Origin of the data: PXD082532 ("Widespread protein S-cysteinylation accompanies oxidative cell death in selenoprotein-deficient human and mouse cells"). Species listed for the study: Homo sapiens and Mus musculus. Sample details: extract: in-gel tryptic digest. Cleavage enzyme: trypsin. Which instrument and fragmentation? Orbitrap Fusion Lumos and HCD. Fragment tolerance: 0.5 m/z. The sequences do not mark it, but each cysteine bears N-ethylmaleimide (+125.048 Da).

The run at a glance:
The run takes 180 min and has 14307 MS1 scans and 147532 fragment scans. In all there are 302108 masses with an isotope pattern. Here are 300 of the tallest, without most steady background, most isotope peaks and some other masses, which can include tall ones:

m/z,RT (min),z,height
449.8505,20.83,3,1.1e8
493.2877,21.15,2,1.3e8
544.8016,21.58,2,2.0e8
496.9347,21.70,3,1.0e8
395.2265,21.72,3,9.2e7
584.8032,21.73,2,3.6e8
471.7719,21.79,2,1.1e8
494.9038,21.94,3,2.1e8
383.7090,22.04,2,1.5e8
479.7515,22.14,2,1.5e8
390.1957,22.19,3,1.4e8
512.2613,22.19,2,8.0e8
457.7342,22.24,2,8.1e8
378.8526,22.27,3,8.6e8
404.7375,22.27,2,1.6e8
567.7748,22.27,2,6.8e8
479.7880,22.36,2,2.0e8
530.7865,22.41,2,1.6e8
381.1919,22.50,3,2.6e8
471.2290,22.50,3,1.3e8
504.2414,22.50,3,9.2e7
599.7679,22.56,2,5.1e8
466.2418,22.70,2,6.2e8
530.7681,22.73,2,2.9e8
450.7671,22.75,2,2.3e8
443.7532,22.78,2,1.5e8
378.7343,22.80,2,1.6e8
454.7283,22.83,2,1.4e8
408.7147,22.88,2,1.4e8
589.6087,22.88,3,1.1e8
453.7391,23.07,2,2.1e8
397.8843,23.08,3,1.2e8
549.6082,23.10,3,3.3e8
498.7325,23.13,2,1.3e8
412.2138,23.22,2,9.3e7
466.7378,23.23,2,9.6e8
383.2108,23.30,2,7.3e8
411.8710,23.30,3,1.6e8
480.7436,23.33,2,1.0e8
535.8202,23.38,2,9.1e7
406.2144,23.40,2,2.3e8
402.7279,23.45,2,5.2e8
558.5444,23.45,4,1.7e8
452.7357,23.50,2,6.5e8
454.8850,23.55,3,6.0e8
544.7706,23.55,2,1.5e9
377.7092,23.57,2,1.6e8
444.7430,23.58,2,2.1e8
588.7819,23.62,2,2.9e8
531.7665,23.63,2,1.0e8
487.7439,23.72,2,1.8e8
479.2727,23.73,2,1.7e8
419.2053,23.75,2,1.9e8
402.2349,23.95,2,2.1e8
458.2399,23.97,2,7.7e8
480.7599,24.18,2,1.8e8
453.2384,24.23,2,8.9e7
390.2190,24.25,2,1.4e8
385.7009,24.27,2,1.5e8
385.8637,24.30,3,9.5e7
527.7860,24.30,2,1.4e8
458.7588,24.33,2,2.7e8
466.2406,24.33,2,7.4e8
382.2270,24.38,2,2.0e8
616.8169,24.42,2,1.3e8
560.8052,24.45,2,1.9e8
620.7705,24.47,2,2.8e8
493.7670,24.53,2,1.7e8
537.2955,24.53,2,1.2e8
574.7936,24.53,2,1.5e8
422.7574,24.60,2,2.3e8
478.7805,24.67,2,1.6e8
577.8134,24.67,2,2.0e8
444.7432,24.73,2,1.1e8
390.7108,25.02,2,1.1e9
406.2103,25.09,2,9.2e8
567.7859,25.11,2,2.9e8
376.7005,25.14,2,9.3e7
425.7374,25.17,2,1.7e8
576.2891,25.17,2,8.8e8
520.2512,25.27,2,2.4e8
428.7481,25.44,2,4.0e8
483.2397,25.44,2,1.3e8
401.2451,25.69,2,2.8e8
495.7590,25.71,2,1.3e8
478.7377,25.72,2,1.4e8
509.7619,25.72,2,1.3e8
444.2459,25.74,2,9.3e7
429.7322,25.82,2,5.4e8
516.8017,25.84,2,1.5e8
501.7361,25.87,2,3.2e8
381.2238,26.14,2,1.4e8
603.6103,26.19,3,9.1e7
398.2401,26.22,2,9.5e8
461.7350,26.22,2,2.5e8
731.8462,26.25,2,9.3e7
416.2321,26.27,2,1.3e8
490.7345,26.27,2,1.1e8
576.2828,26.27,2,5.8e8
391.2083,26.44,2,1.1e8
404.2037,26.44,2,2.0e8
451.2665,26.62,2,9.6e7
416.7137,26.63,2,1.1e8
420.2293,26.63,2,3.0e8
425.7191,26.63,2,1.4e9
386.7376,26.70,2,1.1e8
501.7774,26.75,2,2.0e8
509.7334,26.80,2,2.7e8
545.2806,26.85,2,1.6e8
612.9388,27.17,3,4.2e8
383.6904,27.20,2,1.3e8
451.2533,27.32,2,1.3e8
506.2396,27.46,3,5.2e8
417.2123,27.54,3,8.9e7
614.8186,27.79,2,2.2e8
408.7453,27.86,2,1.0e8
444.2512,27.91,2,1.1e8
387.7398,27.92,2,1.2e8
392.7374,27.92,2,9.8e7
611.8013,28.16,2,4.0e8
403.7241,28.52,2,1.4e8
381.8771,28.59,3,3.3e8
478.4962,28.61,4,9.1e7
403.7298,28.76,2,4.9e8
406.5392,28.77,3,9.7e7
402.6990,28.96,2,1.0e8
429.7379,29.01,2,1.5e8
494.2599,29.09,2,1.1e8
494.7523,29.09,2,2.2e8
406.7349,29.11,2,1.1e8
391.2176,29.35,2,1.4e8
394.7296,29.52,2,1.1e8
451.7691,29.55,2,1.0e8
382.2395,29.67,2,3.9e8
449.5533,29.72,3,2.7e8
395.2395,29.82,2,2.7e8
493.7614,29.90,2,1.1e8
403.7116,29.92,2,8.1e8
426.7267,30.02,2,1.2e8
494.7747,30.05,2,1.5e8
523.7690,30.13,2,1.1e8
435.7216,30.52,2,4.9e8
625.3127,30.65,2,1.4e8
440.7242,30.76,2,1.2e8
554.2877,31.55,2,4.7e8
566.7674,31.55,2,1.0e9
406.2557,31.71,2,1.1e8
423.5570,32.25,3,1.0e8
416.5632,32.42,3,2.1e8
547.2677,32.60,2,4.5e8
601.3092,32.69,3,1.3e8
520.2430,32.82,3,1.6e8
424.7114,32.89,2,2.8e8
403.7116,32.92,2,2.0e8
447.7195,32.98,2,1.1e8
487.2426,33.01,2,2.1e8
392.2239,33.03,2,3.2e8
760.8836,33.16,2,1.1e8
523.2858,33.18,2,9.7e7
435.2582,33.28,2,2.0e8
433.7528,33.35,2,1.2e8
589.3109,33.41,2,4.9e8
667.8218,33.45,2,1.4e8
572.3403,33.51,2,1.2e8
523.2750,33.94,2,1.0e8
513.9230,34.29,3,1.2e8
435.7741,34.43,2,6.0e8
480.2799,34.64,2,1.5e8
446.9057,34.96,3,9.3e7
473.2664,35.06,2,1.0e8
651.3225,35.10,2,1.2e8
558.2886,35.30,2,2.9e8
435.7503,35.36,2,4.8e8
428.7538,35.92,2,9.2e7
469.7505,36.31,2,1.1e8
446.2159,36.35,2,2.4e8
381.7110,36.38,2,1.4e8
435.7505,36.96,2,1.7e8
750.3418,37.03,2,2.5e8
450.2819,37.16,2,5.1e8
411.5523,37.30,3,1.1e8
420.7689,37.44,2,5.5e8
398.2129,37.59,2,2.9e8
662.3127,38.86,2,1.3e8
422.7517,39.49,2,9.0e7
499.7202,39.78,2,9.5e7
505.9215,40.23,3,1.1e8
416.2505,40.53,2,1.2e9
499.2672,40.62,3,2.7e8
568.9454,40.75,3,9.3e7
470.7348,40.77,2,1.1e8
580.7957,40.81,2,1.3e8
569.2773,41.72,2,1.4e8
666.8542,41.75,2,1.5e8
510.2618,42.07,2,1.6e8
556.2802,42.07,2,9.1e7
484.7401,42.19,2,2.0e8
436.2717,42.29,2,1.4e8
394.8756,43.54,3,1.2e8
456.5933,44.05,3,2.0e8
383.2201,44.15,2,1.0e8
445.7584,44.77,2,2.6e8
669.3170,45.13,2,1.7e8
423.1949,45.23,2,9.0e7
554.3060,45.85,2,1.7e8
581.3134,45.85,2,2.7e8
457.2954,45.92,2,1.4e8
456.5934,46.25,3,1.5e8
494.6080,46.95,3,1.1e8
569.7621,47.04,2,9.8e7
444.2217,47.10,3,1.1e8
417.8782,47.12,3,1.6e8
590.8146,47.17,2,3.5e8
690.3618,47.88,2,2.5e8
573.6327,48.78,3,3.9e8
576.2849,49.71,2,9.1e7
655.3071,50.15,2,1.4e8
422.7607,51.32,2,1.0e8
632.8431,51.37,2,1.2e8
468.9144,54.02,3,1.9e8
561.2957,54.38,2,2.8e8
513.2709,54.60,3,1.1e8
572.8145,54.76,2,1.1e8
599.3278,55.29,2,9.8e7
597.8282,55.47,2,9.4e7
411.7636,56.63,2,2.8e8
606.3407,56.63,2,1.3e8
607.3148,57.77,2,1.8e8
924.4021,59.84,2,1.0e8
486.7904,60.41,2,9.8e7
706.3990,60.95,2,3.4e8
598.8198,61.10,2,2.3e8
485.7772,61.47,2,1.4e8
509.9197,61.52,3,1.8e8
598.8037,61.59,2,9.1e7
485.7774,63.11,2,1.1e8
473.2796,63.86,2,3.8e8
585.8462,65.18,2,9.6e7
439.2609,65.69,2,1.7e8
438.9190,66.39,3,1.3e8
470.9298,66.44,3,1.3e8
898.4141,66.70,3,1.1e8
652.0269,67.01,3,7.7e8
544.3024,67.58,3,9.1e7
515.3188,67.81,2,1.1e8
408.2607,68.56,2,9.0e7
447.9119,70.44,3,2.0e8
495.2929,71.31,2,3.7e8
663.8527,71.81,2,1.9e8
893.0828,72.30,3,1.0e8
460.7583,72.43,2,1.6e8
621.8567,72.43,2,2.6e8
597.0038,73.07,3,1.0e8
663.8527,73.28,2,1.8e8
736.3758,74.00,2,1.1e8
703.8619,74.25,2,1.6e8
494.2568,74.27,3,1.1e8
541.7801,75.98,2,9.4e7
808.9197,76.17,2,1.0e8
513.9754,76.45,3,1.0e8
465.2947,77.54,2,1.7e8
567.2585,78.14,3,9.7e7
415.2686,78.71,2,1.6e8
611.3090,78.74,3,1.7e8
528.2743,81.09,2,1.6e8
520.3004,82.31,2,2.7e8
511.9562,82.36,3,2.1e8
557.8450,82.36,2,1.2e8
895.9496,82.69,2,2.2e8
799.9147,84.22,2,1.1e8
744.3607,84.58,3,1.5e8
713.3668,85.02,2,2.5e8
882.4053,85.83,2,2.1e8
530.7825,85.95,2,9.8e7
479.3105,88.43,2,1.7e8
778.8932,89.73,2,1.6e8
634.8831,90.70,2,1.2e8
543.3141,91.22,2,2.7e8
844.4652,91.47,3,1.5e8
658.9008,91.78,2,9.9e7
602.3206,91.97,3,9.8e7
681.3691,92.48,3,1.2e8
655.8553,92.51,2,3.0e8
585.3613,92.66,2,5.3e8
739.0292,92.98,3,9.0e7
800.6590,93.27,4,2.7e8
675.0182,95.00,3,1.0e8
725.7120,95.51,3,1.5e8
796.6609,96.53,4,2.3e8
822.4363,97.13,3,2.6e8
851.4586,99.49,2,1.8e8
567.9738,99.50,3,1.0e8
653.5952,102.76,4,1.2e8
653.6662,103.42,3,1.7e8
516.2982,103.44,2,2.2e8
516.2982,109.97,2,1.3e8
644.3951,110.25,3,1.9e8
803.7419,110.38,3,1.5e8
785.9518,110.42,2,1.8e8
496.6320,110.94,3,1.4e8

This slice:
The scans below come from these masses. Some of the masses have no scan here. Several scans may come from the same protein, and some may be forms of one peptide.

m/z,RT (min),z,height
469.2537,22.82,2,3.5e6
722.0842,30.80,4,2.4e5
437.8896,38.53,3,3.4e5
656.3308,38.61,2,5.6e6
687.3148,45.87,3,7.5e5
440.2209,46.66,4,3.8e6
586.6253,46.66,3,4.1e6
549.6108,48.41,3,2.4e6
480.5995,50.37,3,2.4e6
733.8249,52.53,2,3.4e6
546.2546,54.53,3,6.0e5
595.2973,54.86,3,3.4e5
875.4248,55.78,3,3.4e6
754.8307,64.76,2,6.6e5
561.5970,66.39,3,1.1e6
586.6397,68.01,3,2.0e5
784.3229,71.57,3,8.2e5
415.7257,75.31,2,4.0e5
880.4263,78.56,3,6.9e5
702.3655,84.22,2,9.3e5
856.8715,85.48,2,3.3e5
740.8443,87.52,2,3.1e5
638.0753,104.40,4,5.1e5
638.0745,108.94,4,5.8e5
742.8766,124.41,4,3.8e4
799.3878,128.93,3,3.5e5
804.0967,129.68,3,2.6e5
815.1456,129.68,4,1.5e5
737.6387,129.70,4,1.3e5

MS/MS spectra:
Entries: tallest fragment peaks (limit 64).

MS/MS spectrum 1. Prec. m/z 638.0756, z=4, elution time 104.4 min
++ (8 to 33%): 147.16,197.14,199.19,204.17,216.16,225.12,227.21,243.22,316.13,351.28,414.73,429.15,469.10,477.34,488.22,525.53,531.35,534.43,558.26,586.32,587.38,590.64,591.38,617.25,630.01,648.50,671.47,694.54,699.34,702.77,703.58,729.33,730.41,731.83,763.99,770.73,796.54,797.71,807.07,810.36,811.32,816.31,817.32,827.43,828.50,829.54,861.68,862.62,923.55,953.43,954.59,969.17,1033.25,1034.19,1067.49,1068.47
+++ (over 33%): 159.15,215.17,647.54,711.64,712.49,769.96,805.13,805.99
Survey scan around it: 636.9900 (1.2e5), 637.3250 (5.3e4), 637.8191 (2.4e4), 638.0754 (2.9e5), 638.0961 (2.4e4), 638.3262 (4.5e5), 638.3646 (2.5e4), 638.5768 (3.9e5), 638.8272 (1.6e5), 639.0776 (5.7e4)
Matches:
* [+42.0106]-TVGGKEDVIWELLNHAQEHFGK [0.75]
* other [0.25]
Protein: Serotransferrin (TF, Q29443, Bos taurus), a common contaminant, if the peptide is right
Peak labels: {"y1": 147.16, "imm(W)": 159.15, "y2": 204.17, "a2": 215.17, "b2": 243.22, "y3": 351.28, "b8^2": 414.73, "y8^2": 477.34, "y4": 488.22, "y9^2": 534.43, "y5": 617.25, "y11^2": 647.54, "y12^2": 711.64, "b7": 729.33, "y20^3": 769.96, "y13^2": 805.13, "b8": 828.50, "b8 iso1": 829.54, "y14^2": 861.68, "b9-H2O": 923.55, "y8": 953.43, "y8 iso1": 954.59, "y17^2": 1033.25, "y9": 1067.49, "y9 iso1": 1068.47}

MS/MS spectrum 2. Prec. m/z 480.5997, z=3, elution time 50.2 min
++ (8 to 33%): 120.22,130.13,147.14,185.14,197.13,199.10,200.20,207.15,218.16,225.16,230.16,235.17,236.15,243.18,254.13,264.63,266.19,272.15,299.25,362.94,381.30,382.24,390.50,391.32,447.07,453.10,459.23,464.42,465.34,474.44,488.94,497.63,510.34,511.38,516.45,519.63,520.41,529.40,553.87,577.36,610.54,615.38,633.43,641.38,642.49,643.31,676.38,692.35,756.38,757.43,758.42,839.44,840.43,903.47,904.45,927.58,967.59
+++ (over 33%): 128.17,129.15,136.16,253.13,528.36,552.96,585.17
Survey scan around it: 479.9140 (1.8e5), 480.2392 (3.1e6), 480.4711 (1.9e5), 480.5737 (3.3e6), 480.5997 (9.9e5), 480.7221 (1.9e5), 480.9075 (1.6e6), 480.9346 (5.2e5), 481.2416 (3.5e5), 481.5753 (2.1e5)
Matches:
* [+42.0106]-AADEVLAEAKKPR [0.40]
* other [0.60]
Protein: Parafibromin (CDC73, Q6P1J9, Homo sapiens), if the peptide is right
Peak labels: {"b2": 185.14, "y2": 272.15, "y4-H2O or b5-H2O": 510.34, "y4": 528.36, "y4 iso1": 529.40, "b11^2": 585.17, "b12^2": 633.43, "b6": 641.38}

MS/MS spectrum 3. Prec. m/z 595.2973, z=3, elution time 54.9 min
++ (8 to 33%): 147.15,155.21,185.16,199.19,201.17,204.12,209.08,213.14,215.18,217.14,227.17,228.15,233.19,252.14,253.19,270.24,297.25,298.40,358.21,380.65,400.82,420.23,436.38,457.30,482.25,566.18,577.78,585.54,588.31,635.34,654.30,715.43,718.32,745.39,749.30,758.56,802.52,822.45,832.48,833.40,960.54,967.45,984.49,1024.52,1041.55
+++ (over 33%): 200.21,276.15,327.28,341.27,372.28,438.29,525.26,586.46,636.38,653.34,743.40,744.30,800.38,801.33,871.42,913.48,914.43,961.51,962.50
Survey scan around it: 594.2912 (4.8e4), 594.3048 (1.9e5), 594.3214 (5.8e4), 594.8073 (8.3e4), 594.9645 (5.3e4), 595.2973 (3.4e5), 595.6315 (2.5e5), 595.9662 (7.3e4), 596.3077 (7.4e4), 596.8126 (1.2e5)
Matches:
* [+26.0157]-DKPDNFQLFQSPHGK [0.80]
* other [0.20]
Protein: Serotransferrin (TF, Q29443, Bos taurus), a common contaminant, if the peptide is right
Peak labels: {"y1": 147.15, "y2": 204.12, "b2-H2O": 252.14, "b2": 270.24, "y6^2": 327.28, "y3": 341.27, "b6^2": 372.28, "y7^2": 400.82, "y4-H2O": 420.23, "b7^2": 436.38, "y4": 438.29, "y8^2": 457.30, "b4": 482.25, "y5": 525.26, "b9^2": 566.18, "y6-H2O": 635.34, "y6": 653.34, "y6 iso1": 654.30, "b6": 743.40, "b6 iso1": 744.30, "y7": 800.38, "y7 iso1": 801.33, "b7": 871.42, "y8": 913.48, "y8 iso1": 914.43, "b8": 984.49, "y9-NH3": 1024.52, "y9": 1041.55}

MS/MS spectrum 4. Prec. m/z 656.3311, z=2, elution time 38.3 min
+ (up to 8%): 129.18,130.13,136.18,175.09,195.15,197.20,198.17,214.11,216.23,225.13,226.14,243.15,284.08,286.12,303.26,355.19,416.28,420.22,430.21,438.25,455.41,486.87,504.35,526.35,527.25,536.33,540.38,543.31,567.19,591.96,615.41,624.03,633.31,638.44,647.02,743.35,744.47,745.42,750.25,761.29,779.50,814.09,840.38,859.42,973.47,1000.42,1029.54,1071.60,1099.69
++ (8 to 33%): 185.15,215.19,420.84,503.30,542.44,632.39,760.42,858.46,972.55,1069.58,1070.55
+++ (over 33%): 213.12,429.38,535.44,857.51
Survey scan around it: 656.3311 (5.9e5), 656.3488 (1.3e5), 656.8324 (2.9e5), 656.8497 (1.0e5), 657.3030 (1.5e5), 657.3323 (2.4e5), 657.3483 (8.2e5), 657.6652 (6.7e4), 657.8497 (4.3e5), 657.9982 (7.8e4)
Matches:
* ELPDPQESIQR [0.99]
Protein: Serotransferrin (TF, Q29443, Bos taurus), a common contaminant
Peak labels: {"y1": 175.09, "a2": 215.19, "b2-H2O": 225.13, "b2": 243.15, "y2-NH3": 286.12, "y2": 303.26, "y3": 416.28, "y7^2": 429.38, "y8^2": 486.87, "y4": 503.30, "y4 iso1": 504.35, "y9^2": 535.44, "y10^2": 591.96, "y5-NH3": 615.41, "y5": 632.39, "y5 iso1": 633.31, "y6-NH3": 743.35, "y6": 760.42, "y6 iso1": 761.29, "y7-NH3": 840.38, "y7": 857.51, "y7 iso1": 858.46, "y8": 972.55, "y8 iso1": 973.47, "y9": 1069.58, "y9 iso1": 1070.55}

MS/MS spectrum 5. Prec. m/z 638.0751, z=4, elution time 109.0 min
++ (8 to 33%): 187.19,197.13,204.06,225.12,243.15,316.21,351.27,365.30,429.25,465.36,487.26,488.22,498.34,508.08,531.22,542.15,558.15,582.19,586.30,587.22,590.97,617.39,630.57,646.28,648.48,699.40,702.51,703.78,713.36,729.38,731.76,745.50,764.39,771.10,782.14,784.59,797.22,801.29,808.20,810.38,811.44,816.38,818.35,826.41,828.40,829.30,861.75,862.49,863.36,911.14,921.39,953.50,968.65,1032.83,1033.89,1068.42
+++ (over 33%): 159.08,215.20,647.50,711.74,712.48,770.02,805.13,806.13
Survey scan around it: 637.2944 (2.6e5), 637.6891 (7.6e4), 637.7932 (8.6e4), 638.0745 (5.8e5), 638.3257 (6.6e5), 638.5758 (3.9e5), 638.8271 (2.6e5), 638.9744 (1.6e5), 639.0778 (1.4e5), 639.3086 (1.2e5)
Matches:
* [+42.0106]-TVGGKEDVIWELLNHAQEHFGK [0.80]
* other [0.20]
Protein: Serotransferrin (TF, Q29443, Bos taurus), a common contaminant, if the peptide is right
Peak labels: {"imm(W)": 159.08, "y2": 204.06, "a2": 215.20, "b2-H2O": 225.12, "b2": 243.15, "y3": 351.27, "b7^2": 365.30, "y4": 488.22, "y10^2": 590.97, "y5": 617.39, "y11^2": 647.50, "y12^2": 711.74, "b7": 729.38, "y6": 745.50, "y20^3": 770.02, "y13^2": 805.13, "b8-H2O": 810.38, "y7": 816.38, "b8": 828.40, "b8 iso1": 829.30, "y14^2": 861.75, "y15^2": 911.14, "y8": 953.50, "y16^2": 968.65}

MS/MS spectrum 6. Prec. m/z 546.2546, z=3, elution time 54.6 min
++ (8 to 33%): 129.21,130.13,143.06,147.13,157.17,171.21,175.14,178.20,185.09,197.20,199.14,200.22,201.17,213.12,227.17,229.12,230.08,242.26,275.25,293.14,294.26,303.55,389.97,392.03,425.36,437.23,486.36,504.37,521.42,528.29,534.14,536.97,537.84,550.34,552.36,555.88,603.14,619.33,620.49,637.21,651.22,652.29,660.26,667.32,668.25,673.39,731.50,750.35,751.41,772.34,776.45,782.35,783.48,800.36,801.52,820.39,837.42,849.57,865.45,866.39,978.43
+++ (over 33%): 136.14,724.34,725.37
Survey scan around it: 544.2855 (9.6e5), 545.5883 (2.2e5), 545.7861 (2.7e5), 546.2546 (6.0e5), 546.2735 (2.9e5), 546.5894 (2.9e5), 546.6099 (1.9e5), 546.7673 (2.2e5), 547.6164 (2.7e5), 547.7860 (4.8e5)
Matches:
* [+42.0106]-KTYDSYLGDDYVR [0.30]
* other [0.70]
Protein: Serotransferrin (TF, Q29443, Bos taurus), a common contaminant, if the peptide is right
Peak labels: {"imm(Y)": 136.14, "b1": 171.21, "y1": 175.14, "y3": 437.23, "b4": 550.34, "y4": 552.36, "b5-H2O": 619.33, "b5": 637.21, "y5": 667.32, "y5 iso1": 668.25, "y6": 724.34, "y6 iso1": 725.37, "b6-H2O": 782.35, "b6-H2O iso1": 783.48, "b6": 800.36, "y7": 837.42}

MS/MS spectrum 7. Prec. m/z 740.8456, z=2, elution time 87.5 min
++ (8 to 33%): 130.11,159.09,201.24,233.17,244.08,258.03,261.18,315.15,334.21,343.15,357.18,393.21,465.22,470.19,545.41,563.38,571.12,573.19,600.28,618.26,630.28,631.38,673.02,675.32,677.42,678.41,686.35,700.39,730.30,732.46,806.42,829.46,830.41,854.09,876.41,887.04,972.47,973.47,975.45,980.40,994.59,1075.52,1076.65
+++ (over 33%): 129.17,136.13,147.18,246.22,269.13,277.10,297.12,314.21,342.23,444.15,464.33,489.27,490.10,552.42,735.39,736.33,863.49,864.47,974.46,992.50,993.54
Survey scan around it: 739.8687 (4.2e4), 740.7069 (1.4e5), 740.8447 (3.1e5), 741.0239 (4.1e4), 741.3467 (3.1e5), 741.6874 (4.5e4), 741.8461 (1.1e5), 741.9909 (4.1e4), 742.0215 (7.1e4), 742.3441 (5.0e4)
Matches:
* CLM[+15.9949]EGAGDVAFVK [0.99]
Protein: Serotransferrin (TF, Q29443, Bos taurus), a common contaminant
Peak labels: {"y1-H2O": 129.17, "y1": 147.18, "a1": 201.24, "y2": 246.22, "a2": 314.21, "b2": 342.23, "y3": 393.21, "y4": 464.33, "y4 iso1": 465.22, "b3": 489.27, "y5-H2O": 545.41, "y5": 563.38, "b4-H2O": 600.28, "b4": 618.26, "b5": 675.32, "y6": 678.41, "y7": 735.39, "y7 iso1": 736.33, "y8": 806.42, "y9": 863.49, "y9 iso1": 864.47, "y10": 992.50, "y10 iso1": 993.54}

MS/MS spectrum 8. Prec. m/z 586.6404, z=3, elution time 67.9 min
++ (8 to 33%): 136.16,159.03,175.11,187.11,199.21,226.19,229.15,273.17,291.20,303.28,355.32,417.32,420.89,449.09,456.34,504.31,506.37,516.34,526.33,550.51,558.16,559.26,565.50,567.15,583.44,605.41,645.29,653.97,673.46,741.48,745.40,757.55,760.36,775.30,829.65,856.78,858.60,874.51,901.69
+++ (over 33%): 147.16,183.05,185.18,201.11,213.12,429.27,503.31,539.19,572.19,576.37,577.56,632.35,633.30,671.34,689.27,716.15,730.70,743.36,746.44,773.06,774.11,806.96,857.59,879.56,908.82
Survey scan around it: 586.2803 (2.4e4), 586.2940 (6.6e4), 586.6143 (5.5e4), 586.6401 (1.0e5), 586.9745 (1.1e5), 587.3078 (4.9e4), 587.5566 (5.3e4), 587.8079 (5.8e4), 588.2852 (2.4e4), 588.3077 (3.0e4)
Against scan 4, the neutral mass is about 446.25 Da heavier. The peaks in common include scan 4's y1, y2, y4, y5, y6, y7 and y7^2. Shifted by that mass: scan 4's b2 to 689.27 (b5 here).
Matches:
* [+42.0106]-LYKELPDPQESIQR [0.80]
* other [0.20]
Protein: Serotransferrin (TF, Q29443, Bos taurus), a common contaminant, if the peptide is right
Peak labels: {"imm(Y)": 136.16, "y1": 175.11, "a2": 291.20, "y2": 303.28, "y7^2": 429.27, "y4": 503.31, "b4": 576.37, "y5": 632.35, "y5 iso1": 633.30, "b5": 689.27, "y6": 760.36, "y7": 857.59, "y7 iso1": 858.60}

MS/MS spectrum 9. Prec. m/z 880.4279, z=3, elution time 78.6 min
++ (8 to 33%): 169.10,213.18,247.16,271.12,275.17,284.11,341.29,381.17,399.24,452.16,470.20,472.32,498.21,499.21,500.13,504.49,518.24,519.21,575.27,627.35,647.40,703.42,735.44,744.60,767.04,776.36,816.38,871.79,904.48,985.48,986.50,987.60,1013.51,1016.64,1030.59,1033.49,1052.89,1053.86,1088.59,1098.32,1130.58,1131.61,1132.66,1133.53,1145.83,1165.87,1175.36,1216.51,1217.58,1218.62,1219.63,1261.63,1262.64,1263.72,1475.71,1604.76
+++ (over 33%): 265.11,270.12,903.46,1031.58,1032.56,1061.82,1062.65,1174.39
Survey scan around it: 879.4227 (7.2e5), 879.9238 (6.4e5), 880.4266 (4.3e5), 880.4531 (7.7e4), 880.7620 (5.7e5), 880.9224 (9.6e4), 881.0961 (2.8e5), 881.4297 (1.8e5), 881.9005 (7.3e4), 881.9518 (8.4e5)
Matches:
* [+42.0106]-SYGPAPGAGHVQEESNLSLQALESR [0.85]
* other [0.15]
Protein: Aminoacyl tRNA synthase complex-interacting multifunctional protein 2 (AIMP2, Q13155, Homo sapiens)
Peak labels: {"a2": 265.11, "b2-H2O": 275.17, "y8^2": 452.16, "b5": 518.24, "y5": 575.27, "b13^2": 647.40, "y6": 703.42, "y7": 816.38, "y8": 903.46, "y8 iso1": 904.48, "y9": 1016.64, "y20^2": 1061.82, "y10": 1130.58, "y22^2": 1145.83, "y23^2": 1174.39, "y11": 1217.58, "y11 iso1": 1218.62, "y13": 1475.71}

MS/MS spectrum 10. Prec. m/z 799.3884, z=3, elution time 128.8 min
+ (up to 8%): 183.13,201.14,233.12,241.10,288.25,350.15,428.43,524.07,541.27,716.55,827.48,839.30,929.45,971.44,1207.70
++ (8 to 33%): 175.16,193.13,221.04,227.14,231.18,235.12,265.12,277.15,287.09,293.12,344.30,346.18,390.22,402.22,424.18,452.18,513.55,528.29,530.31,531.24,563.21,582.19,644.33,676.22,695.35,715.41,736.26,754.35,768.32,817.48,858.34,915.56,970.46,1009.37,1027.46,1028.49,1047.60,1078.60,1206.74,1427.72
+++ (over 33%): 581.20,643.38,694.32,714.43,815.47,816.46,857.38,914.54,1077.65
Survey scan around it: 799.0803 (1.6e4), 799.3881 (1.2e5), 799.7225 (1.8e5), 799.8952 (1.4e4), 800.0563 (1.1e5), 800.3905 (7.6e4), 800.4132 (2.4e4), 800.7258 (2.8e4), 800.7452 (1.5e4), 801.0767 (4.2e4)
Matches:
* [+42.0106]-M[+15.9949]DFELYLGYEYVTALQNLR [0.60]
* other [0.40]
Protein: Serotransferrin (TF, Q29443, Bos taurus), a common contaminant, if the peptide is right
Peak labels: {"y1": 175.16, "a2": 277.15, "b2-H2O": 287.09, "y3": 402.22, "a3": 424.18, "b3": 452.18, "y4": 530.31, "y4 iso1": 531.24, "b4-H2O": 563.21, "b4": 581.20, "b4 iso1": 582.19, "y5": 643.38, "y5 iso1": 644.33, "b5-H2O or y11-H2O^2": 676.22, "b5": 694.32, "b5 iso1": 695.35, "y6": 714.43, "y6 iso1": 715.41, "y7": 815.47, "y7 iso1": 816.46, "b6-H2O": 839.30, "b6": 857.38, "b6 iso1": 858.34, "y8": 914.54, "y8 iso1": 915.56, "b7": 970.46, "b7 iso1": 971.44, "b8-H2O": 1009.37, "b8": 1027.46, "b8 iso1": 1028.49, "y9": 1077.65, "y9 iso1": 1078.60, "y10": 1206.74, "y10 iso1": 1207.70}

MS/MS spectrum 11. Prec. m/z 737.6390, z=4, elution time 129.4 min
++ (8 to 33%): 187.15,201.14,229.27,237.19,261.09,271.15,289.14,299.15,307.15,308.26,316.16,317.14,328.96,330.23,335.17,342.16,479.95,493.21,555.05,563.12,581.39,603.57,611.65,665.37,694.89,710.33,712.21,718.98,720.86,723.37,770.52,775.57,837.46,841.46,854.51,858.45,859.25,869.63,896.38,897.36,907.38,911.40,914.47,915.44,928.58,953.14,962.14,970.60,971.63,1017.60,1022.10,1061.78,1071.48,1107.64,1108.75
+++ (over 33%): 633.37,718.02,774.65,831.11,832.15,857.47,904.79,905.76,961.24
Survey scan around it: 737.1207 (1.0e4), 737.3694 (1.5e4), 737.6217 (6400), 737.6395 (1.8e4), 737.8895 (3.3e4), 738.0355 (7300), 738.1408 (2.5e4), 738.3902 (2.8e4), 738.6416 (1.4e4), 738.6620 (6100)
Matches:
* [+42.0106]-EYYTLDSILFLLNNVHLSHPVYVR [0.75]
* other [0.25]
Protein: Parafibromin (CDC73, Q6P1J9, Homo sapiens), if the peptide is right
Peak labels: {"a2": 307.15, "b2-H2O or y5^2": 317.14, "b2": 335.17, "y5": 633.37, "y12^2": 718.02, "y6": 770.52, "y13^2": 774.65, "y14^2": 831.11, "y7": 857.47, "y7 iso1": 858.45, "b7-H2O": 896.38, "y15^2": 904.79, "b7": 914.47, "b7 iso1": 915.44, "y16^2": 961.24, "y8": 970.60, "y17^2": 1017.60, "y9": 1107.64, "y9 iso1": 1108.75}

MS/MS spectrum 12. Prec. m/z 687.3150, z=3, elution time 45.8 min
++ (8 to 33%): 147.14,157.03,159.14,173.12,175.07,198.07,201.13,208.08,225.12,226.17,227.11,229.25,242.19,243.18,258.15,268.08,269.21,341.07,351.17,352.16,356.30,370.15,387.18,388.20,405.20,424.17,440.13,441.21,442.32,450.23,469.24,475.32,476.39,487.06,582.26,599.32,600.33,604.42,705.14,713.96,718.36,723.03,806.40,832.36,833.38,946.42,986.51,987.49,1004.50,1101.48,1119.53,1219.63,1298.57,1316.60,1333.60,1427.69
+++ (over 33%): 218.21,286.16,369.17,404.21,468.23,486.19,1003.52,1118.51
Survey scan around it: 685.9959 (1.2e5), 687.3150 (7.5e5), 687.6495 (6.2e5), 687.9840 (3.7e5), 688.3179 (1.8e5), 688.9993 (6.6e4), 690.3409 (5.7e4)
Matches:
* [+42.0106]-DQTVIQNTDGNNNEAWAK [0.85]
* other [0.15]
Protein: Serotransferrin (TF, Q29443, Bos taurus), a common contaminant
Peak labels: {"y1": 147.14, "imm(W)": 159.14, "y2-NH3": 201.13, "y2": 218.21, "a2": 258.15, "b2-H2O": 268.08, "b2": 286.16, "b3-H2O": 369.17, "b3": 387.18, "b3 iso1": 388.20, "y3": 404.21, "b4-H2O": 468.23, "y4": 475.32, "b4": 486.19, "b4 iso1": 487.06, "b5-NH3": 582.26, "b5": 599.32, "y5": 604.42, "y6": 718.36, "y7": 832.36, "y7 iso1": 833.38, "y8": 946.42, "y9": 1003.52, "y9 iso1": 1004.50, "y10-NH3": 1101.48, "y10": 1118.51, "y10 iso1": 1119.53, "y11": 1219.63, "y12-NH3": 1316.60, "y12": 1333.60}

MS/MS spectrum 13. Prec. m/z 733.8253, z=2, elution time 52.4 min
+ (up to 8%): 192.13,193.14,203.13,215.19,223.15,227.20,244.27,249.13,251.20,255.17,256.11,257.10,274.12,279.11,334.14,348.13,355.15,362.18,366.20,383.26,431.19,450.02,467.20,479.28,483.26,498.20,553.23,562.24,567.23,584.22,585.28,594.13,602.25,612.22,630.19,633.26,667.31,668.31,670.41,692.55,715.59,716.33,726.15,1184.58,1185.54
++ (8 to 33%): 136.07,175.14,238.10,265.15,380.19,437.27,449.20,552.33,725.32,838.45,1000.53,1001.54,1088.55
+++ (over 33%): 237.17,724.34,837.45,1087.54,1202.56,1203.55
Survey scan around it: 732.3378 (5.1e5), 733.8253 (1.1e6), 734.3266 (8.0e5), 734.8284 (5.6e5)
Matches:
* TYDSYLGDDYVR [0.99]
Protein: Serotransferrin (TF, Q29443, Bos taurus), a common contaminant
Peak labels: {"imm(Y)": 136.07, "y1": 175.14, "a2": 237.17, "y2-H2O": 256.11, "b2": 265.15, "y2": 274.12, "b3-H2O": 362.18, "b3": 380.19, "y3": 437.27, "b4-H2O": 449.20, "b4-H2O iso1": 450.02, "b4": 467.20, "y4": 552.33, "y4 iso1": 553.23, "a5": 602.25, "b5-H2O": 612.22, "b5": 630.19, "y5": 667.31, "y5 iso1": 668.31, "y6": 724.34, "y7": 837.45, "y7 iso1": 838.45, "y8": 1000.53, "y8 iso1": 1001.54, "y9": 1087.54, "y9 iso1": 1088.55, "y10-H2O": 1184.58, "y10": 1202.56, "y10 iso1": 1203.55}

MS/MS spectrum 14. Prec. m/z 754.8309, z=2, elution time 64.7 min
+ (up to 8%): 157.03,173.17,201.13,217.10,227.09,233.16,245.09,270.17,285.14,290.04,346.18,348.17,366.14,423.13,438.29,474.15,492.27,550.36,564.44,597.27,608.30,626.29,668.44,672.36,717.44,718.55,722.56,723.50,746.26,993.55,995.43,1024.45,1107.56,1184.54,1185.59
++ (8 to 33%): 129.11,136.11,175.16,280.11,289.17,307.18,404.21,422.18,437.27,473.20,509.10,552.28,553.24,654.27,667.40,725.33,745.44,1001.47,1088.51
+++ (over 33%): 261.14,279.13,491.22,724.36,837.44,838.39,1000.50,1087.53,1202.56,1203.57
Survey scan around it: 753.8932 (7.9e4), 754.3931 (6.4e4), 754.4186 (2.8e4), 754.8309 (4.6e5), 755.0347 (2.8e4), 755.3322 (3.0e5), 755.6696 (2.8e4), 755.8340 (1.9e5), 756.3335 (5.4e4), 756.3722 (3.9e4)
Against scan 13, this peptide measures about 42.01 Da heavier. The peaks in common include scan 13's y3, y4, y5, y6, y7, y8, y9 and y10. Shifted by that mass: scan 13's b2 to 307.18, b3 to 422.18, b4 to 509.10, b5 to 672.36.
Matches:
* [+42.0106]-TYDSYLGDDYVR [0.55]
* other [0.45]
Protein: Serotransferrin (TF, Q29443, Bos taurus), a common contaminant, if the peptide is right
Peak labels: {"imm(Y)": 136.11, "y1-H2O": 157.03, "y1": 175.16, "a2": 279.13, "b2-H2O": 289.17, "b2": 307.18, "b3-H2O": 404.21, "b3": 422.18, "b3 iso1": 423.13, "y3": 437.27, "y3 iso1": 438.29, "b4-H2O": 491.22, "b4-H2O iso1": 492.27, "b4": 509.10, "y4": 552.28, "y4 iso1": 553.24, "b5-H2O": 654.27, "y5": 667.40, "b5": 672.36, "y6": 724.36, "y6 iso1": 725.33, "y7": 837.44, "y7 iso1": 838.39, "y8": 1000.50, "y8 iso1": 1001.47, "y9": 1087.53, "y9 iso1": 1088.51, "y10-H2O": 1184.54, "y10": 1202.56, "y10 iso1": 1203.57}

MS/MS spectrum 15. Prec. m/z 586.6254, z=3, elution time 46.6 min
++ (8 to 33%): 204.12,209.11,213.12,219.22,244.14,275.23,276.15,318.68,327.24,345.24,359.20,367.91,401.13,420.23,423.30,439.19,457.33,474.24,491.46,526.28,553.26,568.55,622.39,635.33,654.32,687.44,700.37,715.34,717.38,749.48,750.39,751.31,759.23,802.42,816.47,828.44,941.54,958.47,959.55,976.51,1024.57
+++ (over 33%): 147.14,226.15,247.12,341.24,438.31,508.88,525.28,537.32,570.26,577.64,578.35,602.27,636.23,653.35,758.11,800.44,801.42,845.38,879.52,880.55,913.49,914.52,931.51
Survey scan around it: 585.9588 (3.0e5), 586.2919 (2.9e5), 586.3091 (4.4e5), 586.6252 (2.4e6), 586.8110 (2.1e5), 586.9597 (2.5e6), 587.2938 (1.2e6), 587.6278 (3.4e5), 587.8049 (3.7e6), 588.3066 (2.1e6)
Matches:
* DKPDNFQLFQSPHGK [0.99]
Protein: Serotransferrin (TF, Q29443, Bos taurus), a common contaminant
Peak labels: {"y1": 147.14, "y2": 204.12, "b2-H2O": 226.15, "b2": 244.14, "y6^2": 327.24, "y3 or b3": 341.24, "b6^2": 359.20, "y4-H2O": 420.23, "b7^2": 423.30, "y4": 438.31, "y8^2": 457.33, "y5": 525.28, "y5 iso1": 526.28, "b9^2 or b5-NH3": 553.26, "b5": 570.26, "y6-H2O": 635.33, "y6": 653.35, "y6 iso1": 654.32, "b6": 717.38, "y13^2": 758.11, "y7": 800.44, "y7 iso1": 801.42, "b7": 845.38, "y8": 913.49, "y8 iso1": 914.52, "b8": 958.47, "y9-NH3": 1024.57}

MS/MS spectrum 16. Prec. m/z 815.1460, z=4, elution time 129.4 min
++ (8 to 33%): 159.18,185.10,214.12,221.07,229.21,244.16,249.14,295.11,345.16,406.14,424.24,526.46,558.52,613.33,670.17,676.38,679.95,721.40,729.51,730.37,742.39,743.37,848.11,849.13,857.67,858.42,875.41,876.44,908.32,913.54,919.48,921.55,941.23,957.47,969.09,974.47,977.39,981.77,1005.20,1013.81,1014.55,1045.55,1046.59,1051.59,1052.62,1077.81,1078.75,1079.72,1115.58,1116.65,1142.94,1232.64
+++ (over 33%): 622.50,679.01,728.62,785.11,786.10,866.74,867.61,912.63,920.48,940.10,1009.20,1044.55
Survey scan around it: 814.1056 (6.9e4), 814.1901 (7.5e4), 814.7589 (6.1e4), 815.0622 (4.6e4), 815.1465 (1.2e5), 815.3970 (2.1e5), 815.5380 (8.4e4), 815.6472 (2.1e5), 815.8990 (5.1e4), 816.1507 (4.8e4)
Matches:
* FTNYSFDVEEFM[+15.9949]YLVLQAADHVLQHPK [0.99]
Protein: EGF domain-specific O-linked N-acetylglucosamine transferase (EOGT, Q5NDL2, Homo sapiens)
Peak labels: {"a2": 221.07, "y2": 244.16, "b2": 249.14, "b3-H2O": 345.16, "y10^2": 558.52, "b5": 613.33, "y5 or y11^2": 622.50, "y17^3": 676.38, "y12^2": 679.01, "y6": 721.40, "y13^2": 728.62, "b6-H2O": 742.39, "y14^2": 785.11, "y15-H2O^2": 857.67, "y15^2": 866.74, "b7": 875.41, "y16^2": 940.10, "b8": 974.47, "y17^2": 1013.81, "y9": 1044.55, "y9 iso1": 1045.55, "y10": 1115.58, "y10 iso1": 1116.65, "b19^2 or y19^2": 1142.94, "b10": 1232.64}

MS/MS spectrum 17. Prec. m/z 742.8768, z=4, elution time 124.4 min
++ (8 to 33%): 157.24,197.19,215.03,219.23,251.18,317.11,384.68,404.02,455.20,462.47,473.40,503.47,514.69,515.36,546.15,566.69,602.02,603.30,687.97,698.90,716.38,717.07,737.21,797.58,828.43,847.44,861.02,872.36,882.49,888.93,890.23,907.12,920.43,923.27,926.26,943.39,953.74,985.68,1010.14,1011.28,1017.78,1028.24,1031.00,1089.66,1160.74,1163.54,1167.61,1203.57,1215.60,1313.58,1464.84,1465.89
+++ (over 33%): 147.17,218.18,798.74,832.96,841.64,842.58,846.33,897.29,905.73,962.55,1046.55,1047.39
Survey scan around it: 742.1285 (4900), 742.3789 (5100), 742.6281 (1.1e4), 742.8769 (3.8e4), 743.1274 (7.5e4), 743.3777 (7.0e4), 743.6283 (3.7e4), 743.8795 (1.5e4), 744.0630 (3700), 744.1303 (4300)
Matches:
* SPLQSWFAELQSYTQLNFRPIEDAK [0.99]
Protein: EGF domain-specific O-linked N-acetylglucosamine transferase (EOGT, Q5NDL2, Homo sapiens)
Peak labels: {"y1": 147.17, "a2": 157.24, "y2": 218.18, "y4": 462.47, "y10^2": 602.02, "b12^2": 687.97, "y12^2": 716.38, "y7": 828.43, "y14^2": 841.64, "b7": 846.33, "b7 iso1": 847.44, "y15^2": 905.73, "y17-H2O^2": 1017.78, "b9": 1046.55, "b9 iso1": 1047.39, "y9": 1089.66}

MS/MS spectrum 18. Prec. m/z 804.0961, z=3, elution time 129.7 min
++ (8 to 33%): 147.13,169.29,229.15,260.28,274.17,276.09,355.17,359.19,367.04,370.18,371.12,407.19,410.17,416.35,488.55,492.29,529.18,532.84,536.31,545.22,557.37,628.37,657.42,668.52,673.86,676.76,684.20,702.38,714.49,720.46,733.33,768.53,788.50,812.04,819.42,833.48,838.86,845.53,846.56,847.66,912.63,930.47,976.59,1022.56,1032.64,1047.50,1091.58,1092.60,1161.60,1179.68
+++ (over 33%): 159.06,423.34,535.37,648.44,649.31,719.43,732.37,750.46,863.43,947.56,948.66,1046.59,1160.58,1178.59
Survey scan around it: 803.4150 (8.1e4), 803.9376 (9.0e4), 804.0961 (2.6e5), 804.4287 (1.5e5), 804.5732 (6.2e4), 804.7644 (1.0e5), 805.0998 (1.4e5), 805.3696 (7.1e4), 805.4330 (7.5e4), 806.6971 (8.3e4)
Matches:
* [+42.0106]-HNAVNATLIDSWVDIAIFQLK [0.25]
* other [0.75]
Protein: Aminoacyl tRNA synthase complex-interacting multifunctional protein 2 (AIMP2, Q13155, Homo sapiens), if the peptide is right
Peak labels: {"y1": 147.13, "imm(W)": 159.06, "y2": 260.28, "b2-H2O": 276.09, "y4": 535.37, "y5": 648.44, "b6": 649.31, "b12-H2O^2": 673.86, "y6": 719.43, "y6 iso1": 720.46, "b13^2 or b7-H2O": 732.37, "b7": 750.46, "b8-H2O": 845.53, "b8": 863.43, "y8": 947.56, "y8 iso1": 948.66, "b9": 976.59, "y9": 1046.59, "y9 iso1": 1047.50, "b10": 1091.58, "b10 iso1": 1092.60, "b11-H2O": 1160.58, "b11-H2O iso1": 1161.60, "b11": 1178.59, "b11 iso1": 1179.68}

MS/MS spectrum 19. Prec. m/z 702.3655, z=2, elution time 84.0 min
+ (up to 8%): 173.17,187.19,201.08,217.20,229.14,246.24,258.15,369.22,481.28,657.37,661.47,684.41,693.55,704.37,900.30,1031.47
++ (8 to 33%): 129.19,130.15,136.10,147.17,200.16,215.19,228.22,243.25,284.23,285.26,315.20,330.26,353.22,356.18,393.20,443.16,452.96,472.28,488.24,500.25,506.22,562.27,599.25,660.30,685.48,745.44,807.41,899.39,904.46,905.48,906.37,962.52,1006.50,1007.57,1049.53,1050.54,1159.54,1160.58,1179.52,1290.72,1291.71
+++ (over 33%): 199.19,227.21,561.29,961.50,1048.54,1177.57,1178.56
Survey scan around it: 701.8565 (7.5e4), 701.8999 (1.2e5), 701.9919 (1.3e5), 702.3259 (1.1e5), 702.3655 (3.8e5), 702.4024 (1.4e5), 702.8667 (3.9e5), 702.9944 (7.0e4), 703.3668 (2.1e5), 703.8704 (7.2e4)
Matches:
* ILESGPFVSCVK [0.99]
Protein: Serotransferrin (TF, Q29443, Bos taurus), a common contaminant
Peak labels: {"y1-H2O": 129.19, "y1": 147.17, "a2": 199.19, "b2": 227.21, "y2": 246.24, "b3": 356.18, "b4": 443.16, "y7^2": 452.96, "a5": 472.28, "y8^2": 481.28, "b5": 500.25, "y4": 561.29, "y4 iso1": 562.27, "y5": 660.30, "y5 iso1": 661.47, "precursor-H2O^2": 693.55, "y6": 807.41, "y7": 904.46, "y7 iso1": 905.48, "y8": 961.50, "y8 iso1": 962.52, "y9-NH3": 1031.47, "y9": 1048.54, "y9 iso1": 1049.53, "y10-H2O": 1159.54, "y10": 1177.57, "y10 iso1": 1178.56, "y11": 1290.72}

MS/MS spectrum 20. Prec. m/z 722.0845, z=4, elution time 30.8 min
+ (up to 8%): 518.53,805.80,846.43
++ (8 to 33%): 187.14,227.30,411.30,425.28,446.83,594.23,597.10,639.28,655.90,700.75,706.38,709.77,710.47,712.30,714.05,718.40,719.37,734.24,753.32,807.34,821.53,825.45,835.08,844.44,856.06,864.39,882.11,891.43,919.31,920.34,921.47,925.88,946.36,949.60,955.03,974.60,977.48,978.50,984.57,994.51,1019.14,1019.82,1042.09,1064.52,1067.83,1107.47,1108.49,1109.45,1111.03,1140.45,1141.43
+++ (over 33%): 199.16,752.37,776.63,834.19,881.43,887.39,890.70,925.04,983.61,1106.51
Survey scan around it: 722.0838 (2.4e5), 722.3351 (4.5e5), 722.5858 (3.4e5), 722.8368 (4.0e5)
Matches:
* ILEDHGSPAGEIDDEDKDKDETETVK [0.99]
Protein: Pericentriolar material 1 protein (PCM1, Q15154, Homo sapiens)
Peak labels: {"a2": 199.16, "b2": 227.30, "y7^2": 411.30, "b8^2": 425.28, "y15^3": 594.23, "y10^2": 597.10, "y6": 706.38, "y19^3": 712.30, "b7": 752.37, "b7 iso1": 753.32, "y13^2": 776.63, "y22^3": 805.80, "y7": 821.53, "y14^2": 834.19, "y24^3": 887.39, "y15^2": 890.70, "b9": 920.34, "b9 iso1": 921.47, "y25^3": 925.04, "y8": 949.60, "y16^2": 955.03, "b10": 977.48, "b10 iso1": 978.50, "y17^2": 983.61, "y18^2": 1019.14, "y9": 1064.52, "y19^2": 1067.83, "b11": 1106.51, "b11 iso1": 1107.47, "y20^2": 1111.03}

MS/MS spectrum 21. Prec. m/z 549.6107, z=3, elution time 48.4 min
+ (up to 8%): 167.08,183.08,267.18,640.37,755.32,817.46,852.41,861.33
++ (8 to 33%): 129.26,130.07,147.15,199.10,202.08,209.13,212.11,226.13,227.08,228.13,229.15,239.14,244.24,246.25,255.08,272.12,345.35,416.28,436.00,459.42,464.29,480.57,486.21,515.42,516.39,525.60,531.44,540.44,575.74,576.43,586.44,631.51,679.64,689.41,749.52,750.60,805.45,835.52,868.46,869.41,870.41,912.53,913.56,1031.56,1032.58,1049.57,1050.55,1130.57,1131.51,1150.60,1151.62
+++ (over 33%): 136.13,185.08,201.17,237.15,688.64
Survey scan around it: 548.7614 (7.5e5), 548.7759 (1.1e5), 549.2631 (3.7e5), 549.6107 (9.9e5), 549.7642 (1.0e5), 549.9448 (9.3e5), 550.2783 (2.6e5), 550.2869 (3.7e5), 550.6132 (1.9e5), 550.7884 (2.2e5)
Matches:
* [+42.0106]-DNPQTHYYAVAVVK [0.80]
* other [0.20]
Protein: Serotransferrin (TF, Q29443, Bos taurus), a common contaminant, if the peptide is right
Peak labels: {"a1": 130.07, "imm(Y)": 136.13, "y1": 147.15, "b3^2": 185.08, "y2-NH3": 229.15, "y2": 246.25, "b2-NH3": 255.08, "b2": 272.12, "y3": 345.35, "y4": 416.28, "y5": 515.42, "y9^2": 525.60, "b8^2": 531.44, "y10^2": 575.74, "y6": 586.44, "y12^2": 688.64, "y7": 749.52, "y8": 912.53, "y9": 1049.57, "y9 iso1": 1050.55, "y10": 1150.60, "y10 iso1": 1151.62}

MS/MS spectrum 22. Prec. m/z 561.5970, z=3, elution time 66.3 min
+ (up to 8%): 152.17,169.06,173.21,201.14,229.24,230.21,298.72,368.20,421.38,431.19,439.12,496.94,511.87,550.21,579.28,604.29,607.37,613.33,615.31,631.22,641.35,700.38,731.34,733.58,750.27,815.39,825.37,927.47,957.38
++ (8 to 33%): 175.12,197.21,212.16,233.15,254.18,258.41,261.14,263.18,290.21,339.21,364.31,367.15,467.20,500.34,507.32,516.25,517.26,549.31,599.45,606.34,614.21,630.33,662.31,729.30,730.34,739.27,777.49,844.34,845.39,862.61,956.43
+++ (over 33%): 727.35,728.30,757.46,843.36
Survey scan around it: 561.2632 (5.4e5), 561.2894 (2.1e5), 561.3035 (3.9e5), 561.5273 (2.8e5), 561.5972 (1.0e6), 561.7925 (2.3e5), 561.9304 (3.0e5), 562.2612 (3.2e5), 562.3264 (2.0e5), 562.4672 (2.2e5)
Matches:
* [+42.0106]-HSTVFDNLPNPEDR [0.75]
* other [0.25]
Protein: Serotransferrin (TF, Q29443, Bos taurus), a common contaminant, if the peptide is right
Peak labels: {"a1": 152.17, "y1": 175.12, "y2": 290.21, "y6^2": 364.31, "b3": 368.20, "b4": 467.20, "y4": 516.25, "y4 iso1": 517.26, "y5-NH3": 613.33, "b5": 614.21, "y5": 630.33, "y6": 727.35, "y6 iso1": 728.30, "b7-H2O": 825.37, "b7": 843.36, "b7 iso1": 844.34, "b8": 956.43, "b8 iso1": 957.38}

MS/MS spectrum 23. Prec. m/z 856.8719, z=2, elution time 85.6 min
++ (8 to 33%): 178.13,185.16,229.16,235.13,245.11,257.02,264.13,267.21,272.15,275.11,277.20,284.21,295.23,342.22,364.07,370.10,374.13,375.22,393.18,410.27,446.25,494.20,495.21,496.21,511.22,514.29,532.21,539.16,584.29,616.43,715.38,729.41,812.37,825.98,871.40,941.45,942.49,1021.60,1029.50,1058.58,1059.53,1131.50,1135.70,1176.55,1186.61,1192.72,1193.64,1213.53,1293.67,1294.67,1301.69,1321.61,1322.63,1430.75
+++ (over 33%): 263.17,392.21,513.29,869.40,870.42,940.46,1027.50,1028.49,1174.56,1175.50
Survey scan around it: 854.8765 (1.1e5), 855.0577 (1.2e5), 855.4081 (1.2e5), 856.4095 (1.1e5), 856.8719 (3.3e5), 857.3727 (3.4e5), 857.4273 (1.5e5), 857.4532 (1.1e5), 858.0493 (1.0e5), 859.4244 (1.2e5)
Matches:
* FDEFFSAGCAPGSPR [0.99]
Protein: Serotransferrin (TF, Q29443, Bos taurus), a common contaminant
Peak labels: {"a2": 235.13, "b2-H2O": 245.11, "b2": 263.17, "y2": 272.15, "y3-NH3": 342.22, "a3": 364.07, "b3-H2O": 374.13, "b3": 392.21, "b3 iso1": 393.18, "a4": 511.22, "y5": 513.29, "b4": 539.16, "y6": 584.29, "y7": 812.37, "y8": 869.40, "y8 iso1": 870.42, "y9": 940.46, "y9 iso1": 941.45, "y10": 1027.50, "y10 iso1": 1028.49, "y11": 1174.56, "y11 iso1": 1175.50, "y12": 1321.61, "y12 iso1": 1322.63}

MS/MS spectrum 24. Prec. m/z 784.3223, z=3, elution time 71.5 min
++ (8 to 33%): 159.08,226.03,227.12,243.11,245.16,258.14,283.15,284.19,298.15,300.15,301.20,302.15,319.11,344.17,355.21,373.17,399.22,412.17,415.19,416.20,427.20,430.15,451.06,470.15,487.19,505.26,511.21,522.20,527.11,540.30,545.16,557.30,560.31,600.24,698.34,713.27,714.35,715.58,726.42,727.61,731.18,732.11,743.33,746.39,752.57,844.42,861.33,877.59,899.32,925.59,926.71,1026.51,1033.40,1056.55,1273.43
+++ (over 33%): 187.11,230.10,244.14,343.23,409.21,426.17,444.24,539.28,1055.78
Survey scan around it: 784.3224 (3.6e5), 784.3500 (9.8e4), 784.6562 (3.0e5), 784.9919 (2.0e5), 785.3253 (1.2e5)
Matches:
* DNLTLWTSENQGDEGDAGEGEN [0.90]
Peak labels: {"imm(W)": 159.08, "b2": 230.10, "y3": 319.11, "b3": 343.23, "a4": 416.20, "b4-H2O": 426.17, "b4-H2O iso1": 427.20, "y4-H2O": 430.15, "b4": 444.24, "y5-H2O": 487.19, "y5": 505.26, "b5-H2O": 539.28, "b5": 557.30, "b6-NH3": 726.42, "b6": 743.33, "b7": 844.42, "y13-H2O": 1273.43}

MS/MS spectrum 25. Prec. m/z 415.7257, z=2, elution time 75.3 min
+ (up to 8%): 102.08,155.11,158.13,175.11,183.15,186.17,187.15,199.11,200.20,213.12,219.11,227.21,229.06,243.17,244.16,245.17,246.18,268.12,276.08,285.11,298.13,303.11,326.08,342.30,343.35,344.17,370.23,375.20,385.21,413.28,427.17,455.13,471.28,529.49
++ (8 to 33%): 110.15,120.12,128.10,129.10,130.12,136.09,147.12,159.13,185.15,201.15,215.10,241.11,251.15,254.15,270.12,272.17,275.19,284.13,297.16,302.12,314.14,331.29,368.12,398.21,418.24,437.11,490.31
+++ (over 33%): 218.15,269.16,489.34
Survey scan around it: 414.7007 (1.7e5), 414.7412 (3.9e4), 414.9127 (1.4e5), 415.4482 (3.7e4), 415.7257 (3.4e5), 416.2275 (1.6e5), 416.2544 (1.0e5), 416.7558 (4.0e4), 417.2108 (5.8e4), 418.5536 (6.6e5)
Matches:
* CLASIAK [0.99]
Protein: Serotransferrin (TF, Q29443, Bos taurus), a common contaminant
Peak labels: {"y1": 147.12, "a1 or y2-NH3": 201.15, "y2": 218.15, "a2": 314.14, "y3": 331.29, "b2": 342.30, "a3": 385.21, "b3": 413.28, "y4": 418.24, "y5-H2O": 471.28, "y5": 489.34, "y5 iso1": 490.31}

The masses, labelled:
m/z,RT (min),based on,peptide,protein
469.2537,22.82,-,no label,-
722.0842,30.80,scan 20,ILEDHGSPAGEIDDEDKDKDETETVK,PCM1
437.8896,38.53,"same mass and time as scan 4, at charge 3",ELPDPQESIQR,"TF of Bos taurus, a contaminant"
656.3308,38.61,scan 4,ELPDPQESIQR,"TF of Bos taurus, a contaminant"
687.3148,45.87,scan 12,[+42.0106]-DQTVIQNTDGNNNEAWAK,"TF of Bos taurus, a contaminant"
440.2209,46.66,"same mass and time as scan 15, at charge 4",DKPDNFQLFQSPHGK,"TF of Bos taurus, a contaminant"
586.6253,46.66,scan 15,DKPDNFQLFQSPHGK,"TF of Bos taurus, a contaminant"
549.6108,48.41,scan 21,[+42.0106]-DNPQTHYYAVAVVK (uncertain),"TF of Bos taurus, a contaminant, if the peptide is right"
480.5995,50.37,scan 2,[+42.0106]-AADEVLAEAKKPR (only a guess),"CDC73, if the peptide is right"
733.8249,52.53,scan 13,TYDSYLGDDYVR,"TF of Bos taurus, a contaminant"
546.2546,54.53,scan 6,[+42.0106]-KTYDSYLGDDYVR (only a guess),"TF of Bos taurus, a contaminant, if the peptide is right"
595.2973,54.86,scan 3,[+26.0157]-DKPDNFQLFQSPHGK (uncertain),"TF of Bos taurus, a contaminant, if the peptide is right"
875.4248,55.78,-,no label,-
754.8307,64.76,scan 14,[+42.0106]-TYDSYLGDDYVR (uncertain),"TF of Bos taurus, a contaminant, if the peptide is right"
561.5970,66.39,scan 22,[+42.0106]-HSTVFDNLPNPEDR (uncertain),"TF of Bos taurus, a contaminant, if the peptide is right"
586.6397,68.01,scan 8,[+42.0106]-LYKELPDPQESIQR (uncertain),"TF of Bos taurus, a contaminant, if the peptide is right"
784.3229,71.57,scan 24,DNLTLWTSENQGDEGDAGEGEN,-
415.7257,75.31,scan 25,CLASIAK,"TF of Bos taurus, a contaminant"
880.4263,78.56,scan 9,[+42.0106]-SYGPAPGAGHVQEESNLSLQALESR,AIMP2
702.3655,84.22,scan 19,ILESGPFVSCVK,"TF of Bos taurus, a contaminant"
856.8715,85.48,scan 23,FDEFFSAGCAPGSPR,"TF of Bos taurus, a contaminant"
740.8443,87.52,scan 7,CLM[+15.9949]EGAGDVAFVK,"TF of Bos taurus, a contaminant"
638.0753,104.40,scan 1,[+42.0106]-TVGGKEDVIWELLNHAQEHFGK (uncertain),"TF of Bos taurus, a contaminant, if the peptide is right"
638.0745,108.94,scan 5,[+42.0106]-TVGGKEDVIWELLNHAQEHFGK (uncertain),"TF of Bos taurus, a contaminant, if the peptide is right"
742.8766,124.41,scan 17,SPLQSWFAELQSYTQLNFRPIEDAK,EOGT
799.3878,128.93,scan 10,[+42.0106]-M[+15.9949]DFELYLGYEYVTALQNLR (uncertain),"TF of Bos taurus, a contaminant, if the peptide is right"
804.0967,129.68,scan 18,[+42.0106]-HNAVNATLIDSWVDIAIFQLK (only a guess),"AIMP2, if the peptide is right"
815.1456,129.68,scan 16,FTNYSFDVEEFM[+15.9949]YLVLQAADHVLQHPK,EOGT
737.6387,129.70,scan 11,[+42.0106]-EYYTLDSILFLLNNVHLSHPVYVR (uncertain),"CDC73, if the peptide is right"

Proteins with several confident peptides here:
- Scans 4, 7, 12, 13, 15, 19, 23 and 25: 8 peptides of Serotransferrin (TF, Q29443, Bos taurus), a common contaminant. These scans cover residues 48-59, 156-166, 217-229, 300-314, 499-513, 561-578, 663-669 and 671-682 of its 704 residues. Scans 1, 3, 5, 6, 8, 10, 14, 21 and 22 may belong here too.
- Scans 16 and 17: 2 peptides of EGF domain-specific O-linked N-acetylglucosamine transferase (EOGT, Q5NDL2, Homo sapiens). These scans cover residues 202-226 and 491-517 of its 527 residues.